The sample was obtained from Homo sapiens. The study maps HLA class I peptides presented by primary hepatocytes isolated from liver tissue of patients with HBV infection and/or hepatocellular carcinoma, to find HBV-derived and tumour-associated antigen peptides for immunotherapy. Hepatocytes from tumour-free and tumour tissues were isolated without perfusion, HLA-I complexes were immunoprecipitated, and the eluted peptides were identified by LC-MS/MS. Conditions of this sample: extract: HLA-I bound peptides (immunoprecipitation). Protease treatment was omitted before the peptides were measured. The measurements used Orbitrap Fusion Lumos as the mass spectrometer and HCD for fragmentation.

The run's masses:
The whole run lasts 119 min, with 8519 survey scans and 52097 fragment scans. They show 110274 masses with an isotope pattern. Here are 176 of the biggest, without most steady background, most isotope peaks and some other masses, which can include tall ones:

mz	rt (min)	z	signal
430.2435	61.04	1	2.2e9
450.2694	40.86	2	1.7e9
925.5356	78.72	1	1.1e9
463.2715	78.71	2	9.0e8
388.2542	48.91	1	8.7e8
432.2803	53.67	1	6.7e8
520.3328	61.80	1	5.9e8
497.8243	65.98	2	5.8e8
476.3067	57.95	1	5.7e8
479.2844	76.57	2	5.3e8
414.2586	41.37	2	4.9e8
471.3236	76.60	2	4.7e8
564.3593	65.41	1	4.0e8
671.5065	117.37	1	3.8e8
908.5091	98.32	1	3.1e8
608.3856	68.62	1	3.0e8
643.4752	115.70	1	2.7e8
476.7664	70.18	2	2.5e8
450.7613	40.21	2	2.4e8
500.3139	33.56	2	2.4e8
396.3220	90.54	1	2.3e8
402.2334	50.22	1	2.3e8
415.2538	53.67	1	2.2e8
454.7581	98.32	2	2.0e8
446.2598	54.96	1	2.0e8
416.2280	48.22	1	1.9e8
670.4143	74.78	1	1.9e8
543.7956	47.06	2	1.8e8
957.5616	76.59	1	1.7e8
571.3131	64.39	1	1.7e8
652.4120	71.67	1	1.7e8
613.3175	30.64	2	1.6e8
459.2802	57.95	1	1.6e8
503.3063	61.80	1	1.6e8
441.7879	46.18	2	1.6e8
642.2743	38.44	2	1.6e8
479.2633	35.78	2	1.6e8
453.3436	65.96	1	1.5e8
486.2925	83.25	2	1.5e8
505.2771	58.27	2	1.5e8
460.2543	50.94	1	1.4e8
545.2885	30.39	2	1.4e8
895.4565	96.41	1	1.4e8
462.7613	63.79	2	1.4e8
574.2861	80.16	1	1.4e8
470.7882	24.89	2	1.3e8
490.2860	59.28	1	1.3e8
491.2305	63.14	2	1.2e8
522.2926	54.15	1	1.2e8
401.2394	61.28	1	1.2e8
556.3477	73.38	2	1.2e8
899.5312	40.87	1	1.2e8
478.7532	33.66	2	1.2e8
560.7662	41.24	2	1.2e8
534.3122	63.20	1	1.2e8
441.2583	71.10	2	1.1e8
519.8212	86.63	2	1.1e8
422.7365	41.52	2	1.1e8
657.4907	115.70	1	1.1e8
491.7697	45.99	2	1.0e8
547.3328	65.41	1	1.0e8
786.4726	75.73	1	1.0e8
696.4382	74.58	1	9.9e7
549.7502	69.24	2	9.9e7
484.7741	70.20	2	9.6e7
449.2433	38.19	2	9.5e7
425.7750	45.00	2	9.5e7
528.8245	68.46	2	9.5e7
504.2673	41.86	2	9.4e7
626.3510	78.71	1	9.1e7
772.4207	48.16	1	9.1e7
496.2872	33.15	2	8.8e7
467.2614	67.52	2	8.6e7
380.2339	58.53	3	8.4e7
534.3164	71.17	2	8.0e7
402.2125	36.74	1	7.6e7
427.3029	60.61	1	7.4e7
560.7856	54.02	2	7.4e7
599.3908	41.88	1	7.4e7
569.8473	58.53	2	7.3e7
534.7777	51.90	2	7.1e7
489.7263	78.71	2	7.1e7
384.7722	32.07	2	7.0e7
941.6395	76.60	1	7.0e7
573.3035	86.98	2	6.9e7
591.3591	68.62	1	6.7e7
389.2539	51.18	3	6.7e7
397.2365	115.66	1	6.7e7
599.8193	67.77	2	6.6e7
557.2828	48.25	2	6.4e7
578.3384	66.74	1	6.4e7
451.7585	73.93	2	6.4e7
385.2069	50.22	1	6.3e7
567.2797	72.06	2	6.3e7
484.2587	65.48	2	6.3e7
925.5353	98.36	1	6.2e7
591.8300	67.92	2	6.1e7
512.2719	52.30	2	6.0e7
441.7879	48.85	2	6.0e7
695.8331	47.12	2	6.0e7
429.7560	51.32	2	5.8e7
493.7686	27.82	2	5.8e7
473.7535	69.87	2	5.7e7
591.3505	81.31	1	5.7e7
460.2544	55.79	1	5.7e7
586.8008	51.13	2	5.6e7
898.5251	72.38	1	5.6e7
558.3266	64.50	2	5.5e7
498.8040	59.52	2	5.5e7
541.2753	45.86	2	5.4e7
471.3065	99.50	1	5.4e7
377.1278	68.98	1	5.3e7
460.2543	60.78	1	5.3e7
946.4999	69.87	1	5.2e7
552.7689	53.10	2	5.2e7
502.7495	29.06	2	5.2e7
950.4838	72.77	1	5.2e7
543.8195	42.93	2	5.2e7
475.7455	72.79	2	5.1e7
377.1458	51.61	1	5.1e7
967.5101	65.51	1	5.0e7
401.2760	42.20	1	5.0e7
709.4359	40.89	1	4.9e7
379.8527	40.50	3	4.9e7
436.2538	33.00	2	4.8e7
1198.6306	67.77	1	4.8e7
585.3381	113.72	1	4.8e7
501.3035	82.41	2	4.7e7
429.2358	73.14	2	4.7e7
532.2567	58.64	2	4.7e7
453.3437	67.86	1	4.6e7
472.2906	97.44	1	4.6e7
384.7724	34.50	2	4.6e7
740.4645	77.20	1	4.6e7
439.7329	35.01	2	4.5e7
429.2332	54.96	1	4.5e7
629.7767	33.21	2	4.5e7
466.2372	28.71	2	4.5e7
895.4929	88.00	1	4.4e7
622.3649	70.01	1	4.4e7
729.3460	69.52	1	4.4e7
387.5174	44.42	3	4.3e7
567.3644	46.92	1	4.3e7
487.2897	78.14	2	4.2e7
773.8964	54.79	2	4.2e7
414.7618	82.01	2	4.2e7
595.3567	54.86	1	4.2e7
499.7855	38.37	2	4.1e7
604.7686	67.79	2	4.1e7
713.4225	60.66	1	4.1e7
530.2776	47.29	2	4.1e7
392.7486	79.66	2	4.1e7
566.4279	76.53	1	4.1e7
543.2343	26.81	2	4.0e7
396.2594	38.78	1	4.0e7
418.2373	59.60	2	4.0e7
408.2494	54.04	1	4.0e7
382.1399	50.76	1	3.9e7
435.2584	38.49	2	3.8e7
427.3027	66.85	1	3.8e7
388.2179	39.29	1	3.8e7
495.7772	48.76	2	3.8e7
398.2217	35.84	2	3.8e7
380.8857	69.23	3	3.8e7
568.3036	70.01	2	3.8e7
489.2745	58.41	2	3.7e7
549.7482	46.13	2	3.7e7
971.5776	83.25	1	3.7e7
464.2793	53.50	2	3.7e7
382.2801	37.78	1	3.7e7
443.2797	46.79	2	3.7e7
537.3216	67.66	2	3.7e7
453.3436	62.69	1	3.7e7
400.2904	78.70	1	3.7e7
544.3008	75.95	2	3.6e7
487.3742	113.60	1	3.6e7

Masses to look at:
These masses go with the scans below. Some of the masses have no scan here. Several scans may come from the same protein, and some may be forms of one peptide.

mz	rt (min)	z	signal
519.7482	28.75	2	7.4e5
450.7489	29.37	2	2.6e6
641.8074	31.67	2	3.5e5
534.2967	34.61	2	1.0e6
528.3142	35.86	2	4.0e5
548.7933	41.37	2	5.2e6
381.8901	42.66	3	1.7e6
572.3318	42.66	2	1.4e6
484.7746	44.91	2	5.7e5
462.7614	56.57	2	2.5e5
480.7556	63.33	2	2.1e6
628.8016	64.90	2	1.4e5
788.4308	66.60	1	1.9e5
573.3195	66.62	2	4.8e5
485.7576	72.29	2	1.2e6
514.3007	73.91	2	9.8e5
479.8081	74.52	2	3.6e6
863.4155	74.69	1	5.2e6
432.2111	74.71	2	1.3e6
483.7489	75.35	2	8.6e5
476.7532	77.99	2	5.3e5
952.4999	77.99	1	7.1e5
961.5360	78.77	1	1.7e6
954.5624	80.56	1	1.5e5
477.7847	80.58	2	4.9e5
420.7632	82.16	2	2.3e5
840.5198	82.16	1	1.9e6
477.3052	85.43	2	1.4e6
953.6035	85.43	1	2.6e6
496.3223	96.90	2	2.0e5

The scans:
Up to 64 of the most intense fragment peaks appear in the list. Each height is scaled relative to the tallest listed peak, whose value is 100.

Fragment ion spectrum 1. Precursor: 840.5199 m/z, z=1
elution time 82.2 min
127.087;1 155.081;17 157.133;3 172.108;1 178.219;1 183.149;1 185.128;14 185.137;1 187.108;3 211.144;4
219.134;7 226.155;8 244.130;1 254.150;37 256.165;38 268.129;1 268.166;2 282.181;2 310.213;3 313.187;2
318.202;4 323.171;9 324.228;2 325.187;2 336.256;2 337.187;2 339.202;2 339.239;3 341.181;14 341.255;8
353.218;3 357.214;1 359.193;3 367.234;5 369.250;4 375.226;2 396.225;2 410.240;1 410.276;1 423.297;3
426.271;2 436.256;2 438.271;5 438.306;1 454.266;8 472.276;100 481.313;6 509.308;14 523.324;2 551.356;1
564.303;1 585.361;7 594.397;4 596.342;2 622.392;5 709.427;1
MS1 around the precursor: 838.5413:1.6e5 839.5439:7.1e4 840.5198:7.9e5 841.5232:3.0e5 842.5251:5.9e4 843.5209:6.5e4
Possible sequences: {"LAALPGVSL": "99%"}
Source protein: Lck-interacting transmembrane adapter 1 (LIME1, Q9H400)
Peak labels:
m/z 219.134: y2
m/z 318.202: y3
m/z 375.226: y4
m/z 472.276: y5
m/z 585.361: y6
m/z 185.128: b2
m/z 256.165: b3
m/z 369.250: b4
m/z 523.324: b6
m/z 622.392: b7
m/z 709.427: b8
m/z 357.214: y4-H2O
m/z 454.266: y5-H2O
m/z 157.133: a2
m/z 341.255: a4
m/z 594.397: a7
m/z 127.087: PG-CO internal
m/z 155.081: PG internal
m/z 183.149: LP-CO internal
m/z 187.108: VS internal
m/z 211.144: LP internal
m/z 244.130: GVS internal
m/z 254.150: PGV internal
m/z 268.166: LPG internal
m/z 282.181: ALP internal
m/z 339.202: ALPG internal
m/z 341.181: PGVS internal
m/z 353.218: AALP internal
m/z 367.234: LPGV internal

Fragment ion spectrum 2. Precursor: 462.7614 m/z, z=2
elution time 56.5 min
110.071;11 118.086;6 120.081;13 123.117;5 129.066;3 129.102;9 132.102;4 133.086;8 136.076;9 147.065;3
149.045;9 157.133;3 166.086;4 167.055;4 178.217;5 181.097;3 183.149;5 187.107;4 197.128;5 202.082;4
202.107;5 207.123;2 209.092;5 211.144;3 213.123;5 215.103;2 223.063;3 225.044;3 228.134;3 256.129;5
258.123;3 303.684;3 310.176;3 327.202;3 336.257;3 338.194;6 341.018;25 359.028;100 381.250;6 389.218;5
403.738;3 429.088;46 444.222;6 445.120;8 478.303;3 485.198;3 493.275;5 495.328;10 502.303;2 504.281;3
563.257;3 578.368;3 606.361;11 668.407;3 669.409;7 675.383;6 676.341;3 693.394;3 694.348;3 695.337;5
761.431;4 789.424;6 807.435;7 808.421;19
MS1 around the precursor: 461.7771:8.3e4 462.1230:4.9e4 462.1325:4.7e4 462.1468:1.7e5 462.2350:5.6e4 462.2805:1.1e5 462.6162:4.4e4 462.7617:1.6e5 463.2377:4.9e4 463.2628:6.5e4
Possible sequences: {"IPLGPQSNV": "90%"}
Source protein: Probable ATP-dependent RNA helicase DDX41 (DDX41, Q9UJV9)
Peak labels:
m/z 118.086: y1
m/z 211.144: b2
m/z 381.250: b4
m/z 478.303: b5
m/z 606.361: b6
m/z 693.394: b7
m/z 807.435: b8
m/z 215.103: y2-NH3
m/z 675.383: b7-H2O
m/z 789.424: b8-H2O
m/z 183.149: a2
m/z 578.368: a6

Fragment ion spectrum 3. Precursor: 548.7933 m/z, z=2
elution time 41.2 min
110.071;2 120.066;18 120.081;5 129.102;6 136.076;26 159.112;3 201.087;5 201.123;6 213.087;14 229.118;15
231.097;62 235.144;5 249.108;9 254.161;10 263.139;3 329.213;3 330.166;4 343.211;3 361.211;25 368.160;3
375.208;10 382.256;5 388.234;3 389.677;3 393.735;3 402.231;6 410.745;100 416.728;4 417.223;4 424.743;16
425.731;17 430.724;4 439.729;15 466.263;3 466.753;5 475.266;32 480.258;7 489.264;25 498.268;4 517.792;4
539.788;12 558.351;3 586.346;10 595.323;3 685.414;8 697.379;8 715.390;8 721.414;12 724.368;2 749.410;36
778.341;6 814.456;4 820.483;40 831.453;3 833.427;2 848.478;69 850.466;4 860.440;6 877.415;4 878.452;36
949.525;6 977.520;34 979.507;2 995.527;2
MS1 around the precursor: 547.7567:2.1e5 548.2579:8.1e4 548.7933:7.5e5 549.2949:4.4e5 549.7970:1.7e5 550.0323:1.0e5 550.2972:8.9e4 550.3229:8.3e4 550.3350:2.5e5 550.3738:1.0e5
Possible sequences: {"RPKGFYVET": "99%"}
Source protein: Small integral membrane protein 26 (SMIM26, A0A096LP01)
Peak labels:
m/z 120.066: y1
m/z 249.108: y2
m/z 254.161: b2
m/z 382.256: b3
m/z 586.346: b5
m/z 749.410: b6
m/z 375.208: b6²⁺
m/z 848.478: b7
m/z 424.743: b7²⁺
m/z 977.520: b8
m/z 489.264: b8²⁺
m/z 231.097: y2-H2O
m/z 330.166: y3-H2O
m/z 831.453: b7-NH3
m/z 480.258: b8-H2O²⁺
m/z 558.351: a5
m/z 721.414: a6
m/z 820.483: a7
m/z 949.525: a8
m/z 539.788: prec-H2O²⁺
m/z 201.123: VE-CO internal
m/z 229.118: VE internal
m/z 235.144: YV-CO internal
m/z 263.139: YV internal
m/z 368.160: GFY internal
m/z 120.081: F immonium
m/z 136.076: Y immonium

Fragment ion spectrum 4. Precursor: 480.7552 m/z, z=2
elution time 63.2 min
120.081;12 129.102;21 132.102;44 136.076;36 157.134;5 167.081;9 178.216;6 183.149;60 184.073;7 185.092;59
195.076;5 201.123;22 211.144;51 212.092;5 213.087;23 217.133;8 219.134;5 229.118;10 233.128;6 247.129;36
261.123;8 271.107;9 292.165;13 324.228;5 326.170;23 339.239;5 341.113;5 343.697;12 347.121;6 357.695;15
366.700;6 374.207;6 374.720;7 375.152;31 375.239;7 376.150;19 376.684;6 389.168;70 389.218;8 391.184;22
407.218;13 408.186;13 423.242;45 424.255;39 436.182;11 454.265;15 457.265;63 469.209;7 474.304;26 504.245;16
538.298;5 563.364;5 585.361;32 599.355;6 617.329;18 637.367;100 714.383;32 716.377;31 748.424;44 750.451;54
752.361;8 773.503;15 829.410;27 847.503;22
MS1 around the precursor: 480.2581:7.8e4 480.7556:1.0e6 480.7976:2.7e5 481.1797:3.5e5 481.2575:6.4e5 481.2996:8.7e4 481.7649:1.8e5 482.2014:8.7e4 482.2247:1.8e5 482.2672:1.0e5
Possible sequences: {"DPYKPLDI": "99%"}
Source protein: Protein mono-ADP-ribosyltransferase PARP4 (PARP4, Q9UKK3)
Peak labels:
m/z 132.102: y1
m/z 247.129: y2
m/z 457.265: y4
m/z 585.361: y5
m/z 748.424: y6
m/z 423.242: y7²⁺
m/z 213.087: b2
m/z 376.150: b3
m/z 504.245: b4
m/z 714.383: b6
m/z 357.695: b6²⁺
m/z 829.410: b7
m/z 229.118: y2-H2O
m/z 195.076: b2-H2O
m/z 185.092: a2
m/z 326.170: PLD internal
m/z 339.239: KPL internal
m/z 389.218: PYK internal
m/z 454.265: KPLD internal
m/z 599.355: PYKPL internal
m/z 136.076: Y immonium

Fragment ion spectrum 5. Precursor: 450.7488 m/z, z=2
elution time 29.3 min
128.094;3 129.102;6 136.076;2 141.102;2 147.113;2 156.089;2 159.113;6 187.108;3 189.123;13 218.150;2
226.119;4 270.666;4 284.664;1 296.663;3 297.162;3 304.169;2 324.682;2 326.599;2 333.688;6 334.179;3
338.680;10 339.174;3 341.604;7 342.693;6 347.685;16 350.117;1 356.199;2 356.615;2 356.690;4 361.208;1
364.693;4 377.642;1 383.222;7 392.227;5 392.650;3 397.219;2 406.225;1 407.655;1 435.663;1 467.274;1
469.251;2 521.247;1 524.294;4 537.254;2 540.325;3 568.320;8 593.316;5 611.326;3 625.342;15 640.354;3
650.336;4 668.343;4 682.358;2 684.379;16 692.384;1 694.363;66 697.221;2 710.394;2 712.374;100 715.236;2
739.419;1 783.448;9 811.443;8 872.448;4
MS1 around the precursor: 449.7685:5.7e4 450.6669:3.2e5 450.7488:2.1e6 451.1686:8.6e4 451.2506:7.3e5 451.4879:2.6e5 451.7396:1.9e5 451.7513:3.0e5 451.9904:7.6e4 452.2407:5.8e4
Possible sequences: {"TPRGGVGSVA": "99%"}
Source protein: Kelch-like protein 8 (KLHL8, Q9P2G9)
Peak labels:
m/z 189.123: y2
m/z 469.251: b5
m/z 568.320: b6
m/z 284.664: b6²⁺
m/z 625.342: b7
m/z 712.374: b8
m/z 356.690: b8²⁺
m/z 811.443: b9
m/z 406.225: b9²⁺
m/z 684.379: y8-H2O
m/z 342.693: y8-H2O²⁺
m/z 304.169: b7-H2O²⁺
m/z 694.363: b8-H2O
m/z 347.685: b8-H2O²⁺
m/z 397.219: b9-H2O²⁺
m/z 540.325: a6
m/z 783.448: a9
m/z 159.113: SV-CO internal
m/z 187.108: SV internal
m/z 467.274: PRGGV internal
m/z 524.294: PRGGVG internal

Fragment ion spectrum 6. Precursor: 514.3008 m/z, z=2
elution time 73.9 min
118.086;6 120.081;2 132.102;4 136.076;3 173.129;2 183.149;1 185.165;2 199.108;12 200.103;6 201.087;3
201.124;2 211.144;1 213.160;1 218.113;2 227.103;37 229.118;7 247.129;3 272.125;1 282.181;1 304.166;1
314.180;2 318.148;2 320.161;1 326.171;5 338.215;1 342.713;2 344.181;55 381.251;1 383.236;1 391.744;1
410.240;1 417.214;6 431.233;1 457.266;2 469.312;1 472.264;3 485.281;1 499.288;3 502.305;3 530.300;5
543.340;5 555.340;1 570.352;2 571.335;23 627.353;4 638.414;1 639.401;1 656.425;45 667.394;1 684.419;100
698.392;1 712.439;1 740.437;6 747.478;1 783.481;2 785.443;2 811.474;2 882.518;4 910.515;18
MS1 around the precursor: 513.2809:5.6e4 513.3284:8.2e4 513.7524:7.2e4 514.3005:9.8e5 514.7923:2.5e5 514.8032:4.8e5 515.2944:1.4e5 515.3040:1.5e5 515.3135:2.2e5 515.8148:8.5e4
Possible sequences: {"RPAFVIPEV": "99%"}
Source protein: Regulator of G-protein signaling 3 (RGS3, P49796)
Peak labels:
m/z 118.086: y1
m/z 247.129: y2
m/z 344.181: y3
m/z 457.266: y4
m/z 472.264: b4
m/z 571.335: b5
m/z 684.419: b6
m/z 342.713: b6²⁺
m/z 910.515: b8
m/z 229.118: y2-H2O
m/z 326.171: y3-H2O
m/z 667.394: b6-NH3
m/z 543.340: a5
m/z 656.425: a6
m/z 882.518: a8
m/z 183.149: IP-CO internal
m/z 185.165: VI-CO internal
m/z 199.108: PE-CO internal
m/z 211.144: IP internal
m/z 213.160: VI internal
m/z 227.103: PE internal
m/z 120.081: F immonium

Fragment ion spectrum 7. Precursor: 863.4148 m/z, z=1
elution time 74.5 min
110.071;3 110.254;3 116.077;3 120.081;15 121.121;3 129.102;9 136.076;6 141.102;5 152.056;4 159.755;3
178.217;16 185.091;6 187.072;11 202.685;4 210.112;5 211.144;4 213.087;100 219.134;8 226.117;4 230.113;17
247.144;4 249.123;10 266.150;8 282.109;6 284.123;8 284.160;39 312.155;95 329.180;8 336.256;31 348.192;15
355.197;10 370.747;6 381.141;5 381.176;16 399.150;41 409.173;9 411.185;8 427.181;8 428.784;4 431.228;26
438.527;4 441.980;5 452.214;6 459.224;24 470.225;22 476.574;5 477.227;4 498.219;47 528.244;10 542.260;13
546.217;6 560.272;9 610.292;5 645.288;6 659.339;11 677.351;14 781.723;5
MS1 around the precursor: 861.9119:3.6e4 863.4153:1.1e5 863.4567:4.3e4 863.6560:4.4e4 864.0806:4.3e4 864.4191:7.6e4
Possible sequences: {"DAPDVFTV": "95%"}
Source protein: Protein mono-ADP-ribosyltransferase PARP4 (PARP4, Q9UKK3)
Peak labels:
m/z 219.134: y2
m/z 677.351: y6
m/z 187.072: b2
m/z 284.123: b3
m/z 399.150: b4
m/z 498.219: b5
m/z 645.288: b6
m/z 348.192: y3-H2O
m/z 659.339: y6-H2O
m/z 381.141: b4-H2O
m/z 470.225: a5
m/z 312.155: PDV internal
m/z 459.224: PDVF internal
m/z 560.272: PDVFT internal
m/z 120.081: F immonium

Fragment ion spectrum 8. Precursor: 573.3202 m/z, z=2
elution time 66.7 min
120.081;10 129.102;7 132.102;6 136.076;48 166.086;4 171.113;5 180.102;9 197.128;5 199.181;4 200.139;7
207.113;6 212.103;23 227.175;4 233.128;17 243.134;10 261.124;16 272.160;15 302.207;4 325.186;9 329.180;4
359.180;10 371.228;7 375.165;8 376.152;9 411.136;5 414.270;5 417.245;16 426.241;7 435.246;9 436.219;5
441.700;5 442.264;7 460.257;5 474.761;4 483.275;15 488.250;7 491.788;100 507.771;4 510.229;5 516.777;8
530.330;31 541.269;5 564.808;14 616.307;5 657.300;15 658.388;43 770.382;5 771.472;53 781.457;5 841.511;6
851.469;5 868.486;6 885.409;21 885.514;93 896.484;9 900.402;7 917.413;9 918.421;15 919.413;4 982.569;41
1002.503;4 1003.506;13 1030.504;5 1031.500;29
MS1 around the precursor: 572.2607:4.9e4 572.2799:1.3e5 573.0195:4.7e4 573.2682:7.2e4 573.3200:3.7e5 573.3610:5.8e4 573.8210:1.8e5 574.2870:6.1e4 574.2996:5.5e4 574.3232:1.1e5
Possible sequences: {"YPNLQLREI": "99%"}
Source protein: Pumilio homolog 1 (PUM1, Q14671)
Peak labels:
m/z 132.102: y1
m/z 417.245: y3
m/z 530.330: y4
m/z 658.388: y5
m/z 771.472: y6
m/z 885.514: y7
m/z 982.569: y8
m/z 491.788: y8²⁺
m/z 261.124: b2
m/z 375.165: b3
m/z 488.250: b4
m/z 616.307: b5
m/z 507.771: b8²⁺
m/z 243.134: y2-H2O
m/z 868.486: y7-NH3
m/z 483.275: y8-NH3²⁺
m/z 233.128: a2
m/z 460.257: a4
m/z 564.808: prec-NH3²⁺
m/z 212.103: PN internal
m/z 325.186: PNL internal
m/z 136.076: Y immonium

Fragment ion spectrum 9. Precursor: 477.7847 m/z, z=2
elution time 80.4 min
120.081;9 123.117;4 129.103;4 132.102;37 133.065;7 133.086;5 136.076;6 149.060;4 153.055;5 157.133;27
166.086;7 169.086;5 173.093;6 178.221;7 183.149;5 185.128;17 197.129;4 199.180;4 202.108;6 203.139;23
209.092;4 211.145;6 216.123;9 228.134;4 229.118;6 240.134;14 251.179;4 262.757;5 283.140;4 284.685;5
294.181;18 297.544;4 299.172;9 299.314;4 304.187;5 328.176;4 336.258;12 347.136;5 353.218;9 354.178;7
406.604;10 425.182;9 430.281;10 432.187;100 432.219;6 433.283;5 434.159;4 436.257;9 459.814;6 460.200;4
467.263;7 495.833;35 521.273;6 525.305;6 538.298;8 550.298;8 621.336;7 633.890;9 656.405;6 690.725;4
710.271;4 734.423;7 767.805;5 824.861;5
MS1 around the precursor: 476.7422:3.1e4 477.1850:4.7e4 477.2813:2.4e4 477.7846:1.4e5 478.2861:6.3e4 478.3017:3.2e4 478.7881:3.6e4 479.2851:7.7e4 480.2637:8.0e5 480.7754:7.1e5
Possible sequences: {"ALNPAALTAL": "99%"}
Source protein: Probable RNA-binding protein 23 (RBM23, Q86U06)
Peak labels:
m/z 132.102: y1
m/z 203.139: y2
m/z 304.187: y3
m/z 656.405: y7
m/z 185.128: b2
m/z 299.172: b3
m/z 467.263: b5
m/z 538.298: b6
m/z 521.273: b6-NH3
m/z 734.423: b8-H2O
m/z 157.133: a2
m/z 240.134: PAA internal
m/z 283.140: NPA internal
m/z 353.218: PAAL internal
m/z 354.178: NPAA internal
m/z 525.305: PAALTA internal

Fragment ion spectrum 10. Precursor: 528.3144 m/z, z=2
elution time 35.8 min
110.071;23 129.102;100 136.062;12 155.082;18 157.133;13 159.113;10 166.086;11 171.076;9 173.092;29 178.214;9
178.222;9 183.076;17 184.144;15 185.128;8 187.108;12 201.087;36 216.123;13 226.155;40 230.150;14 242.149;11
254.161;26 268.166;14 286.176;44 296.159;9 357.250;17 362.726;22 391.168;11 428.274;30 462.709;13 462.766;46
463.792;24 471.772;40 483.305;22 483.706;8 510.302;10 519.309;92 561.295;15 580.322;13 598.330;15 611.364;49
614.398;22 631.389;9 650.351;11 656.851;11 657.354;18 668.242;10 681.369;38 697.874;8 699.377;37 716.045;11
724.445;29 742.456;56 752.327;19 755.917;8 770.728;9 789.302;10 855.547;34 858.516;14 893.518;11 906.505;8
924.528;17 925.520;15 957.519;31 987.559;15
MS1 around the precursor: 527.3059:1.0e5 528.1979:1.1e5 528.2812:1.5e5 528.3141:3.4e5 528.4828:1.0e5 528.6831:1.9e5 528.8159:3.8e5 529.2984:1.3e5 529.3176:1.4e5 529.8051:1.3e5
Possible sequences: {"EAIQRTPKI": "99%"}
Source protein: Beta-2-microglobulin (B2M, P61769)
Peak labels:
m/z 357.250: y3
m/z 614.398: y5
m/z 742.456: y6
m/z 855.547: y7
m/z 428.274: y7²⁺
m/z 463.792: y8²⁺
m/z 201.087: b2
m/z 598.330: b5
m/z 699.377: b6
m/z 924.528: b8
m/z 462.766: b8²⁺
m/z 724.445: y6-H2O
m/z 362.726: y6-H2O²⁺
m/z 183.076: b2-H2O
m/z 296.159: b3-H2O
m/z 580.322: b5-H2O
m/z 681.369: b6-H2O
m/z 173.092: a2
m/z 286.176: a3
m/z 519.309: prec-H2O²⁺
m/z 157.133: AI-CO internal
m/z 185.128: AI internal
m/z 226.155: PK internal
m/z 242.149: IQ internal
m/z 483.305: RTPK internal

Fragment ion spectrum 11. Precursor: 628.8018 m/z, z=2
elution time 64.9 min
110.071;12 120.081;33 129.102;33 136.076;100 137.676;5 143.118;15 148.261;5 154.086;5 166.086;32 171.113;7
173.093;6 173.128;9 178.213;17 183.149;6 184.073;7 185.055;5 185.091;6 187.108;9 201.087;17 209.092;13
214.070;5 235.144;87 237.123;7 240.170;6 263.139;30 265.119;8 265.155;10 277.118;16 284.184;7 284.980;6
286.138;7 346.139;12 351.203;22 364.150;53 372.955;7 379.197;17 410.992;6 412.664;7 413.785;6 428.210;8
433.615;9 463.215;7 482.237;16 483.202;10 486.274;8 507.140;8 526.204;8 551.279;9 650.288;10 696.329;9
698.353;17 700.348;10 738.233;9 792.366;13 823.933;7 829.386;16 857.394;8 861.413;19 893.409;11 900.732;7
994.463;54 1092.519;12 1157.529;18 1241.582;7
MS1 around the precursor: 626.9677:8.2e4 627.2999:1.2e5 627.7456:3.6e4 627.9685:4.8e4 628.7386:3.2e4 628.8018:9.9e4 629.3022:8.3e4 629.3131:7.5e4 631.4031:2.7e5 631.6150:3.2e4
Possible sequences: {"VYTTAAHFAEF": "99%"}
Source protein: Ryanodine receptor 1 (RYR1, P21817)
Peak labels:
m/z 166.086: y1
m/z 650.288: y5
m/z 792.366: y7
m/z 893.409: y8
m/z 994.463: y9
m/z 1157.529: y10
m/z 263.139: b2
m/z 277.118: y2-H2O
m/z 235.144: a2
m/z 173.093: TA internal
m/z 201.087: AE internal
m/z 237.123: YT-CO internal
m/z 265.119: YT internal
m/z 110.071: H immonium
m/z 120.081: F immonium
m/z 136.076: Y immonium

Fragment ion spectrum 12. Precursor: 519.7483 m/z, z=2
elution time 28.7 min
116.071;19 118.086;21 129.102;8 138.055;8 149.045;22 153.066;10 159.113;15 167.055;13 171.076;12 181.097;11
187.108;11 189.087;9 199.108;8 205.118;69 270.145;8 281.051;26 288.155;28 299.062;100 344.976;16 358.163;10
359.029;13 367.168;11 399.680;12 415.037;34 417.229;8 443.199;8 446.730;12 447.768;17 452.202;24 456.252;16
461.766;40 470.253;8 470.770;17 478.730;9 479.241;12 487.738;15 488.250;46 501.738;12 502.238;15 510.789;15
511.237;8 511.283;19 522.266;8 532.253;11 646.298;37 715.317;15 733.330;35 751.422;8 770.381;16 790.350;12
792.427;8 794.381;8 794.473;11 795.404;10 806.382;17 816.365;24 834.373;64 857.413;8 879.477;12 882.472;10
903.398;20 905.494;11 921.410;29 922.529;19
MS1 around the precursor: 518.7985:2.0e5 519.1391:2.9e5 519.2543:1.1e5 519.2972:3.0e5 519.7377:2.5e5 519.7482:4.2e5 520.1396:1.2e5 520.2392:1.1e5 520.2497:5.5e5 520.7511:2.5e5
Possible sequences: {"RLM[Oxidation]DNSTSV": "99%"}
Source protein: Nipped-B-like protein (NIPBL, Q6KC79)
Peak labels:
m/z 118.086: y1
m/z 205.118: y2
m/z 417.229: b3
m/z 532.253: b4
m/z 646.298: b5
m/z 733.330: b6
m/z 367.168: b6²⁺
m/z 834.373: b7
m/z 921.410: b8
m/z 187.108: y2-H2O
m/z 288.155: y3-H2O
m/z 715.317: b6-H2O
m/z 358.163: b6-H2O²⁺
m/z 770.381: b7-CH4SO
m/z 816.365: b7-H2O
m/z 857.413: b8-CH4SO
m/z 903.398: b8-H2O
m/z 452.202: b8-H2O²⁺
m/z 806.382: a7
m/z 511.237: prec-NH3²⁺

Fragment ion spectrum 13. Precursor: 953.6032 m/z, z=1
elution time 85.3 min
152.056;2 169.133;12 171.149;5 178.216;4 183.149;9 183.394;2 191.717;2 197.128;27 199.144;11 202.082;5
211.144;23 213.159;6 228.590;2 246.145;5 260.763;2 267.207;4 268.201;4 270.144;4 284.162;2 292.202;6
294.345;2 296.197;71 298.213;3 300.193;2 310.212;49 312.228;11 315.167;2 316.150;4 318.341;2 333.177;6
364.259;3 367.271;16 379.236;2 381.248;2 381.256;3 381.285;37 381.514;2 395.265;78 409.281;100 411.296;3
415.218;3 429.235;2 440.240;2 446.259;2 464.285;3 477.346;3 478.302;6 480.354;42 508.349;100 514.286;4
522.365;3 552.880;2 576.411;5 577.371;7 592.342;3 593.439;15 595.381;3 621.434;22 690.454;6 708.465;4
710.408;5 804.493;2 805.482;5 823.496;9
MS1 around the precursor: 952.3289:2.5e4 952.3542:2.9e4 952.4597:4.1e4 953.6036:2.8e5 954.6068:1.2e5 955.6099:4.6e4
Possible sequences: {"LPVVVISNI": "99%"}
Source protein: Signal transducer and activator of transcription 3 (STAT3, P40763)
Peak labels:
m/z 246.145: y2
m/z 333.177: y3
m/z 446.259: y4
m/z 211.144: b2
m/z 310.212: b3
m/z 409.281: b4
m/z 508.349: b5
m/z 621.434: b6
m/z 708.465: b7
m/z 315.167: y3-H2O
m/z 429.235: y4-NH3
m/z 823.496: y8-NH3
m/z 690.454: b7-H2O
m/z 804.493: b8-H2O
m/z 805.482: b8-NH3
m/z 183.149: a2
m/z 381.285: a4
m/z 480.354: a5
m/z 593.439: a6
m/z 169.133: PV-CO internal
m/z 171.149: VV-CO internal
m/z 197.128: PV internal
m/z 199.144: VV internal
m/z 202.082: SN internal
m/z 213.159: VI internal
m/z 296.197: PVV internal
m/z 298.213: VVV internal
m/z 300.193: VIS internal
m/z 312.228: VVI internal
m/z 395.265: PVVV internal
m/z 411.296: VVVI internal
m/z 595.381: PVVVIS internal

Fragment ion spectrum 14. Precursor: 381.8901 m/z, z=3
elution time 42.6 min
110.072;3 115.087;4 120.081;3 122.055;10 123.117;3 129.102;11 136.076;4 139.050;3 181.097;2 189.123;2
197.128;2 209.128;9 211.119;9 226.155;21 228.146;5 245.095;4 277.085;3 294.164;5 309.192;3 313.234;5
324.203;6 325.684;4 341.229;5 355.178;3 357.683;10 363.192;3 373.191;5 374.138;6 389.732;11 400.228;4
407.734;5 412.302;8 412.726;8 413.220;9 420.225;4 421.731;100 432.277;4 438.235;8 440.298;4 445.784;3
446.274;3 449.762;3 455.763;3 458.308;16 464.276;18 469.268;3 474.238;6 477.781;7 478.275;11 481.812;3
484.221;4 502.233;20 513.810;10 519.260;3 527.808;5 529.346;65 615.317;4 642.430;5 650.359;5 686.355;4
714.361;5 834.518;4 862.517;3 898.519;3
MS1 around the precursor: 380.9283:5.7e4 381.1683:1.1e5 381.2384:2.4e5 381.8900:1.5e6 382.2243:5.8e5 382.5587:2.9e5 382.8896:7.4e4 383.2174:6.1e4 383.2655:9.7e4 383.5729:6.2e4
Possible sequences: {"KPM[Oxidation]EIARIVA": "99%"}
Source protein: Signal transducer and activator of transcription 3 (STAT3, P40763)
Peak labels:
m/z 189.123: y2
m/z 458.308: y4
m/z 529.346: y5
m/z 642.430: y6
m/z 226.155: b2
m/z 373.191: b3
m/z 502.233: b4
m/z 615.317: b5
m/z 686.355: b6
m/z 421.731: b7²⁺
m/z 478.275: b8²⁺
m/z 527.808: b9²⁺
m/z 440.298: y4-H2O
m/z 209.128: b2-NH3
m/z 309.192: b3-CH4SO
m/z 355.178: b3-H2O
m/z 438.235: b4-CH4SO
m/z 484.221: b4-H2O
m/z 412.726: b7-H2O²⁺
m/z 413.220: b7-NH3²⁺
m/z 469.268: b8-H2O²⁺
m/z 474.238: a4
m/z 228.146: AR internal
m/z 245.095: PM[Oxidation] internal
m/z 277.085: M[Oxidation]E internal
m/z 341.229: IAR internal
m/z 374.138: PM[Oxidation]E internal
m/z 714.361: PM[Oxidation]EIAR internal

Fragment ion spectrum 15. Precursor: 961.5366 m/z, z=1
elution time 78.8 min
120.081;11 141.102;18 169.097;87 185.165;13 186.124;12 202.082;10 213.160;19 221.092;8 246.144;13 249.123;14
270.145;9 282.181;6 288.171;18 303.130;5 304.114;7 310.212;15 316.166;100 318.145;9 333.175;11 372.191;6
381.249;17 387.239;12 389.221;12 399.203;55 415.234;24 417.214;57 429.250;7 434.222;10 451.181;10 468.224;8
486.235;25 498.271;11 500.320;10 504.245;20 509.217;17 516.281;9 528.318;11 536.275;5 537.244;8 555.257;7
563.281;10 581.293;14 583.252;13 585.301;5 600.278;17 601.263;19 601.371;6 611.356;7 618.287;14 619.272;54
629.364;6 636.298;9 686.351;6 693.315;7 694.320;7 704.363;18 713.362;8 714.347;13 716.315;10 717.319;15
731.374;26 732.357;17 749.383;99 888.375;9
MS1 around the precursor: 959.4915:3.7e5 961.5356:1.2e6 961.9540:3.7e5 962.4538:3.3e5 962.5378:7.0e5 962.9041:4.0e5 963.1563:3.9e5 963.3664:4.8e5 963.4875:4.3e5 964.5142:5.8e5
Possible sequences: {"VLPAFTSNL": "99%"}
Source protein: Protein mono-ADP-ribosyltransferase PARP4 (PARP4, Q9UKK3)
Peak labels:
m/z 246.144: y2
m/z 333.175: y3
m/z 434.222: y4
m/z 581.293: y5
m/z 749.383: y7
m/z 213.160: b2
m/z 310.212: b3
m/z 381.249: b4
m/z 528.318: b5
m/z 629.364: b6
m/z 563.281: y5-H2O
m/z 731.374: y7-H2O
m/z 732.357: y7-NH3
m/z 611.356: b6-H2O
m/z 185.165: a2
m/z 500.320: a5
m/z 601.371: a6
m/z 282.181: LPA internal
m/z 303.130: TSN internal
m/z 316.166: PAF internal
m/z 417.214: PAFT internal
m/z 429.250: LPAF internal
m/z 504.245: PAFTS internal
m/z 618.287: PAFTSN internal
m/z 120.081: F immonium

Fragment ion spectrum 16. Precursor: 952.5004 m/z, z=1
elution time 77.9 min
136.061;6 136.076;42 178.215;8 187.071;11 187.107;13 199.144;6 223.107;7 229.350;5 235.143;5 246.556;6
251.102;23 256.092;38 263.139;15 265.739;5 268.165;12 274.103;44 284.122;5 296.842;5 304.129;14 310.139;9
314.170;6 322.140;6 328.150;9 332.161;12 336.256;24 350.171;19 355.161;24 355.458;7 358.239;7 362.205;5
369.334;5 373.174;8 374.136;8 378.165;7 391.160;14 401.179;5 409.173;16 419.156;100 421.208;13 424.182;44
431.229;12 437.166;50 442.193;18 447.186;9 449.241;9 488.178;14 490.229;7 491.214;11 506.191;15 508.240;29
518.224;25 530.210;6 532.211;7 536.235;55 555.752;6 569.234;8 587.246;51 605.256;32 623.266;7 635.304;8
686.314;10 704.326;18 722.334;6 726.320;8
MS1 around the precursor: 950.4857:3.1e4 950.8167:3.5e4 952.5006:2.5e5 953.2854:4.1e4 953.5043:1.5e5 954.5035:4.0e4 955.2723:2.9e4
Possible sequences: {"DASYVVSVI": "99%"}
Source protein: Ubiquitin-protein ligase E3C (UBE3C, Q15386)
Peak labels:
m/z 187.071: b2
m/z 274.103: b3
m/z 437.166: b4
m/z 536.235: b5
m/z 635.304: b6
m/z 722.334: b7
m/z 419.156: b4-H2O
m/z 518.224: b5-H2O
m/z 704.326: b7-H2O
m/z 409.173: a4
m/z 508.240: a5
m/z 304.129: ASY-H2O internal
m/z 322.140: ASY internal
m/z 332.161: SYV-H2O internal
m/z 350.171: SYV internal
m/z 362.205: YVV internal
m/z 421.208: ASYV internal
m/z 449.241: SYVV internal
m/z 136.076: Y immonium

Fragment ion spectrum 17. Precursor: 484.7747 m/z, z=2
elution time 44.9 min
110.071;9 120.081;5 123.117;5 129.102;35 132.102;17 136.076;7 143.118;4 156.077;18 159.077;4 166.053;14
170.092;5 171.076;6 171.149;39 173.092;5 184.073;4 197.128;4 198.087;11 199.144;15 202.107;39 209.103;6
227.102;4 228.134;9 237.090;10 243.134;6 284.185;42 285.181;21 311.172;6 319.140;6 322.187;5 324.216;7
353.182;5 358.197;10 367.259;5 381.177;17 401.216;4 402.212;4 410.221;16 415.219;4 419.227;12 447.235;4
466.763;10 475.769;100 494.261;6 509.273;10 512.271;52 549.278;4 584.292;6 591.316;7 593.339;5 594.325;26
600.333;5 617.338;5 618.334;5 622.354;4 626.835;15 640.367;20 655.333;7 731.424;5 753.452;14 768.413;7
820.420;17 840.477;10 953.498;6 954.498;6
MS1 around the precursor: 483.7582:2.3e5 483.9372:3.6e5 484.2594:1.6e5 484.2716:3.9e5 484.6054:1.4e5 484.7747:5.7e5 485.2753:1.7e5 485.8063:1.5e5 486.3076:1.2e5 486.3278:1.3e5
Possible sequences: {"QSIKPGPEL": "99%"}
Source protein: MAP kinase-activating death domain protein (MADD, Q8WXG6)
Peak labels:
m/z 132.102: y1
m/z 358.197: y3
m/z 415.219: y4
m/z 512.271: y5
m/z 640.367: y6
m/z 753.452: y7
m/z 840.477: y8
m/z 419.227: b8²⁺
m/z 243.134: y2-H2O
m/z 494.261: y5-H2O
m/z 622.354: y6-H2O
m/z 198.087: b2-H2O
m/z 311.172: b3-H2O
m/z 593.339: b6-H2O
m/z 594.325: b6-NH3
m/z 820.420: b8-NH3
m/z 410.221: b8-H2O²⁺
m/z 475.769: prec-H2O²⁺
m/z 227.102: PE internal
m/z 381.177: PGPE internal

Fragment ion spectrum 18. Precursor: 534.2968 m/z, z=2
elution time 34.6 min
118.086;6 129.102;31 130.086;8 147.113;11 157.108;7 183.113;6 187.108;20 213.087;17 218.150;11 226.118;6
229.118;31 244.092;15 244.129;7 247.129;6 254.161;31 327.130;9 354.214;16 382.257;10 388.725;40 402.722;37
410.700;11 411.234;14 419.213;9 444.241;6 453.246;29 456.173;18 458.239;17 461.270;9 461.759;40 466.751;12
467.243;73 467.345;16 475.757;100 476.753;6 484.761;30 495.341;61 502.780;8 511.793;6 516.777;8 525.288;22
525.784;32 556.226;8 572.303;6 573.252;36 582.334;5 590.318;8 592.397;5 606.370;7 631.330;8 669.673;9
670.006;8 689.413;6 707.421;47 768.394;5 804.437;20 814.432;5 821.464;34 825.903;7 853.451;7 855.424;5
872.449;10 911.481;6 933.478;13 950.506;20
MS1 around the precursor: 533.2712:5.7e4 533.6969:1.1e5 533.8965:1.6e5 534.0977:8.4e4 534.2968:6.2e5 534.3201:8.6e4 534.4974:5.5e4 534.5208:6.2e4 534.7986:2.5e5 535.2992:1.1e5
Possible sequences: {"RPKLPDNEV": "99%"}
Source protein: Trafficking protein particle complex subunit 11 (TRAPPC11, Q7Z392)
Peak labels:
m/z 118.086: y1
m/z 247.129: y2
m/z 573.252: y5
m/z 814.432: y7
m/z 911.481: y8
m/z 254.161: b2
m/z 382.257: b3
m/z 495.341: b4
m/z 592.397: b5
m/z 707.421: b6
m/z 354.214: b6²⁺
m/z 821.464: b7
m/z 411.234: b7²⁺
m/z 950.506: b8
m/z 475.757: b8²⁺
m/z 229.118: y2-H2O
m/z 556.226: y5-NH3
m/z 689.413: b6-H2O
m/z 804.437: b7-NH3
m/z 402.722: b7-NH3²⁺
m/z 933.478: b8-NH3
m/z 466.751: b8-H2O²⁺
m/z 467.243: b8-NH3²⁺
m/z 467.345: a4
m/z 525.288: prec-H2O²⁺
m/z 525.784: prec-NH3²⁺
m/z 213.087: PD internal
m/z 244.092: NE internal
m/z 327.130: PDN internal
m/z 456.173: PDNE internal

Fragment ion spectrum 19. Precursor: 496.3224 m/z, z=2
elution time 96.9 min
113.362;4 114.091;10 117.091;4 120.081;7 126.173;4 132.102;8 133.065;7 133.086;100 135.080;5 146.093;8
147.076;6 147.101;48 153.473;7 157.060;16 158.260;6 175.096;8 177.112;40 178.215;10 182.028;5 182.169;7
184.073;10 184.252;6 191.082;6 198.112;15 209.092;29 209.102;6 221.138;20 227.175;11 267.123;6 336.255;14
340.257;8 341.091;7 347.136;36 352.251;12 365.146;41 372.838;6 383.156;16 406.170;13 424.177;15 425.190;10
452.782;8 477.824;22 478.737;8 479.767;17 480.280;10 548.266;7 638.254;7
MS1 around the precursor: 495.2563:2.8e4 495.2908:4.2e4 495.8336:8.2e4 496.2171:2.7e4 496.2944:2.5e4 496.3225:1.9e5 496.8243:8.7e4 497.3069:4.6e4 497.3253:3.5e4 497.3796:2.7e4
Possible sequences: unassigned

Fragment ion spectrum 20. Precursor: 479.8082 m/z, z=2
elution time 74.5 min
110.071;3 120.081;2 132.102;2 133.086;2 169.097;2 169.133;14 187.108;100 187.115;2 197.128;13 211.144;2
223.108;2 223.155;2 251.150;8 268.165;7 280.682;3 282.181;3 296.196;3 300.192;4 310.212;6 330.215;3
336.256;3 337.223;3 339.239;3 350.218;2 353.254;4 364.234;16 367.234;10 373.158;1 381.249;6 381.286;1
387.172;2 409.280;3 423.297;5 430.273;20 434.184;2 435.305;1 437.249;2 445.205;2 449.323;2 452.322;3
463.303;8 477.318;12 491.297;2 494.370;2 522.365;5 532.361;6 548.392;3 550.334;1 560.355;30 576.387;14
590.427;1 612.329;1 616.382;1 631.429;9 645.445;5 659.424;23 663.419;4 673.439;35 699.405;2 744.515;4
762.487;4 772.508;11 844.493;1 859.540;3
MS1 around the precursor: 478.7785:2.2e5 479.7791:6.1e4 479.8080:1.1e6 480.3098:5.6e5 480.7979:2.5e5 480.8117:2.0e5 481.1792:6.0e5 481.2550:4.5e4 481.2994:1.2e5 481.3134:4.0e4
Possible sequences: {"VPVLLHIPA": "99%"}
Source protein: Cytochrome P450 2D6 (CYP2D6, P10635)
Peak labels:
m/z 187.108: y2
m/z 300.192: y3
m/z 437.249: y4
m/z 550.334: y5
m/z 663.419: y6
m/z 762.487: y7
m/z 859.540: y8
m/z 430.273: y8²⁺
m/z 197.128: b2
m/z 296.196: b3
m/z 409.280: b4
m/z 522.365: b5
m/z 659.424: b6
m/z 330.215: b6²⁺
m/z 772.508: b7
m/z 169.097: y2-H2O
m/z 282.181: y3-H2O
m/z 169.133: a2
m/z 381.286: a4
m/z 494.370: a5
m/z 631.429: a6
m/z 744.515: a7
m/z 211.144: IP internal
m/z 223.155: LH-CO internal
m/z 251.150: LH internal
m/z 310.212: PVL internal
m/z 364.234: LLH internal
m/z 423.297: PVLL internal
m/z 463.303: VLLH internal
m/z 477.318: LLHI internal
m/z 560.355: PVLLH internal
m/z 673.439: PVLLHI internal
m/z 110.071: H immonium

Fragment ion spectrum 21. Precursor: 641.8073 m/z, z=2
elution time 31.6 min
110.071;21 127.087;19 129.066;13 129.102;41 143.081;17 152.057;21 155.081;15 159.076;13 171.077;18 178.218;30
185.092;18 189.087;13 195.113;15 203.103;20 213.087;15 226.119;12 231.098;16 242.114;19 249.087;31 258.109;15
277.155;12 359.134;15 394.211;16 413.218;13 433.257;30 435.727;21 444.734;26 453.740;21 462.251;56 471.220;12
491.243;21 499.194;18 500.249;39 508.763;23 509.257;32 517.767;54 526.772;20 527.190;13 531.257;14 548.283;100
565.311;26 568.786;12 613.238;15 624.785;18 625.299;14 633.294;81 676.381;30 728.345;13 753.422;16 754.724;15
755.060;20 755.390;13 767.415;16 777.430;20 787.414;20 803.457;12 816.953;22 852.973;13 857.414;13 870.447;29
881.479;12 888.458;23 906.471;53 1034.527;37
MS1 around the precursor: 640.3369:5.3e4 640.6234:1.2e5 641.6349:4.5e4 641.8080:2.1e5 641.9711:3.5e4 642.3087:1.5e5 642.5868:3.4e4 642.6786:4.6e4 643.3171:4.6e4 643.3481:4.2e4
Possible sequences: no confident match

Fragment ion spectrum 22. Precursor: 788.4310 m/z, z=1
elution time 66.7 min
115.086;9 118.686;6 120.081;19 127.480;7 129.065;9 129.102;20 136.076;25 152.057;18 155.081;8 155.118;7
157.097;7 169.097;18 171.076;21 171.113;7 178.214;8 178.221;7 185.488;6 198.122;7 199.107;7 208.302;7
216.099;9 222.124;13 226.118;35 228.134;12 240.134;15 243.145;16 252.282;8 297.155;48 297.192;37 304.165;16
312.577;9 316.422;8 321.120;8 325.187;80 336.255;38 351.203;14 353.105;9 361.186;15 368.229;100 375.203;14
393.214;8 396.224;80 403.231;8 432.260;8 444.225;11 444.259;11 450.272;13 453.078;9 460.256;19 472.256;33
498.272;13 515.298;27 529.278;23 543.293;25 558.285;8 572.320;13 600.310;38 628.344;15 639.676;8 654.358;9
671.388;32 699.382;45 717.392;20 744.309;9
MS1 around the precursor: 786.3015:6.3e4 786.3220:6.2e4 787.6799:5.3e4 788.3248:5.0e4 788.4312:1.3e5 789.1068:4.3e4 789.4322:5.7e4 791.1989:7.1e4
Possible sequences: {"APAGVFGVA": "99%"}
Source protein: GPI alpha-1,4-mannosyltransferase I, catalytic subunit (PIGM, Q9H3S5)
Peak labels:
m/z 393.214: y4
m/z 717.392: y8
m/z 169.097: b2
m/z 240.134: b3
m/z 297.155: b4
m/z 396.224: b5
m/z 543.293: b6
m/z 600.310: b7
m/z 699.382: b8
m/z 171.113: y2-H2O
m/z 228.134: y3-H2O
m/z 375.203: y4-H2O
m/z 368.229: a5
m/z 515.298: a6
m/z 572.320: a7
m/z 671.388: a8
m/z 226.118: PAG internal
m/z 304.165: GVF internal
m/z 325.187: PAGV internal
m/z 361.186: GVFG internal
m/z 403.231: VFGV internal
m/z 472.256: PAGVF internal
m/z 529.278: PAGVFG internal
m/z 120.081: F immonium

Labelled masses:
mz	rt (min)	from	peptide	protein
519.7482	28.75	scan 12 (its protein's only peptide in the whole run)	RLM[Oxidation]DNSTSV	NIPBL (rests on one peptide)
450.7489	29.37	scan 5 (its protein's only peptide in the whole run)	TPRGGVGSVA	KLHL8 (rests on one peptide)
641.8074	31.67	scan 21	not assigned	-
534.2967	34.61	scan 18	RPKLPDNEV	TRAPPC11
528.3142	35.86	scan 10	EAIQRTPKI	B2M
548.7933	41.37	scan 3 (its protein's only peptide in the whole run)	RPKGFYVET	SMIM26 (rests on one peptide)
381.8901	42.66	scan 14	KPM[Oxidation]EIARIVA	STAT3
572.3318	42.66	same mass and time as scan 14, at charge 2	KPM[Oxidation]EIARIVA	STAT3
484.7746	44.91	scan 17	QSIKPGPEL	MADD
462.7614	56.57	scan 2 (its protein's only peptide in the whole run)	IPLGPQSNV	DDX41 (rests on one peptide)
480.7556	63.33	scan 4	DPYKPLDI	PARP4
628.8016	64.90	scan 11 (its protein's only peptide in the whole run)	VYTTAAHFAEF	RYR1 (rests on one peptide)
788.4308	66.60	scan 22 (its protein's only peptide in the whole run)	APAGVFGVA	PIGM (rests on one peptide)
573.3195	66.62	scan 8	YPNLQLREI	PUM1
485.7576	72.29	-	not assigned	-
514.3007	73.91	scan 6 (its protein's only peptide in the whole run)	RPAFVIPEV	RGS3 (rests on one peptide)
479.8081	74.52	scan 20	VPVLLHIPA	CYP2D6
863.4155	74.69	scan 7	DAPDVFTV	PARP4
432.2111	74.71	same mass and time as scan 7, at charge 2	DAPDVFTV	PARP4
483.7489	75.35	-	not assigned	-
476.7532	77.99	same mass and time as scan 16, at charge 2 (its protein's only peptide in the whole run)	DASYVVSVI	UBE3C (rests on one peptide)
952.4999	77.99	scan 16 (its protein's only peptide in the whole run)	DASYVVSVI	UBE3C (rests on one peptide)
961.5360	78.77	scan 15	VLPAFTSNL	PARP4
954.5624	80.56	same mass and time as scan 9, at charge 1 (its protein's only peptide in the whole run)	ALNPAALTAL	RBM23 (rests on one peptide)
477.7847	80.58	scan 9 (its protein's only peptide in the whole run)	ALNPAALTAL	RBM23 (rests on one peptide)
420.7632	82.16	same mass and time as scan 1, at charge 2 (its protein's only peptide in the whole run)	LAALPGVSL	LIME1 (rests on one peptide)
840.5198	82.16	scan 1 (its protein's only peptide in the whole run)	LAALPGVSL	LIME1 (rests on one peptide)
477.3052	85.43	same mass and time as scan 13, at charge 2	LPVVVISNI	STAT3
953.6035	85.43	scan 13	LPVVVISNI	STAT3
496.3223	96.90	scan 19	not assigned	-

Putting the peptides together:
- Scans 4, 7 and 15: 3 peptides of Protein mono-ADP-ribosyltransferase PARP4 (PARP4, Q9UKK3). These scans cover residues 93-100, 709-716 and 1268-1276 of its 1724 residues.
- Scans 13 and 14: 2 peptides of Signal transducer and activator of transcription 3 (STAT3, P40763). These scans cover residues 97-106 and 459-467 of its 770 residues.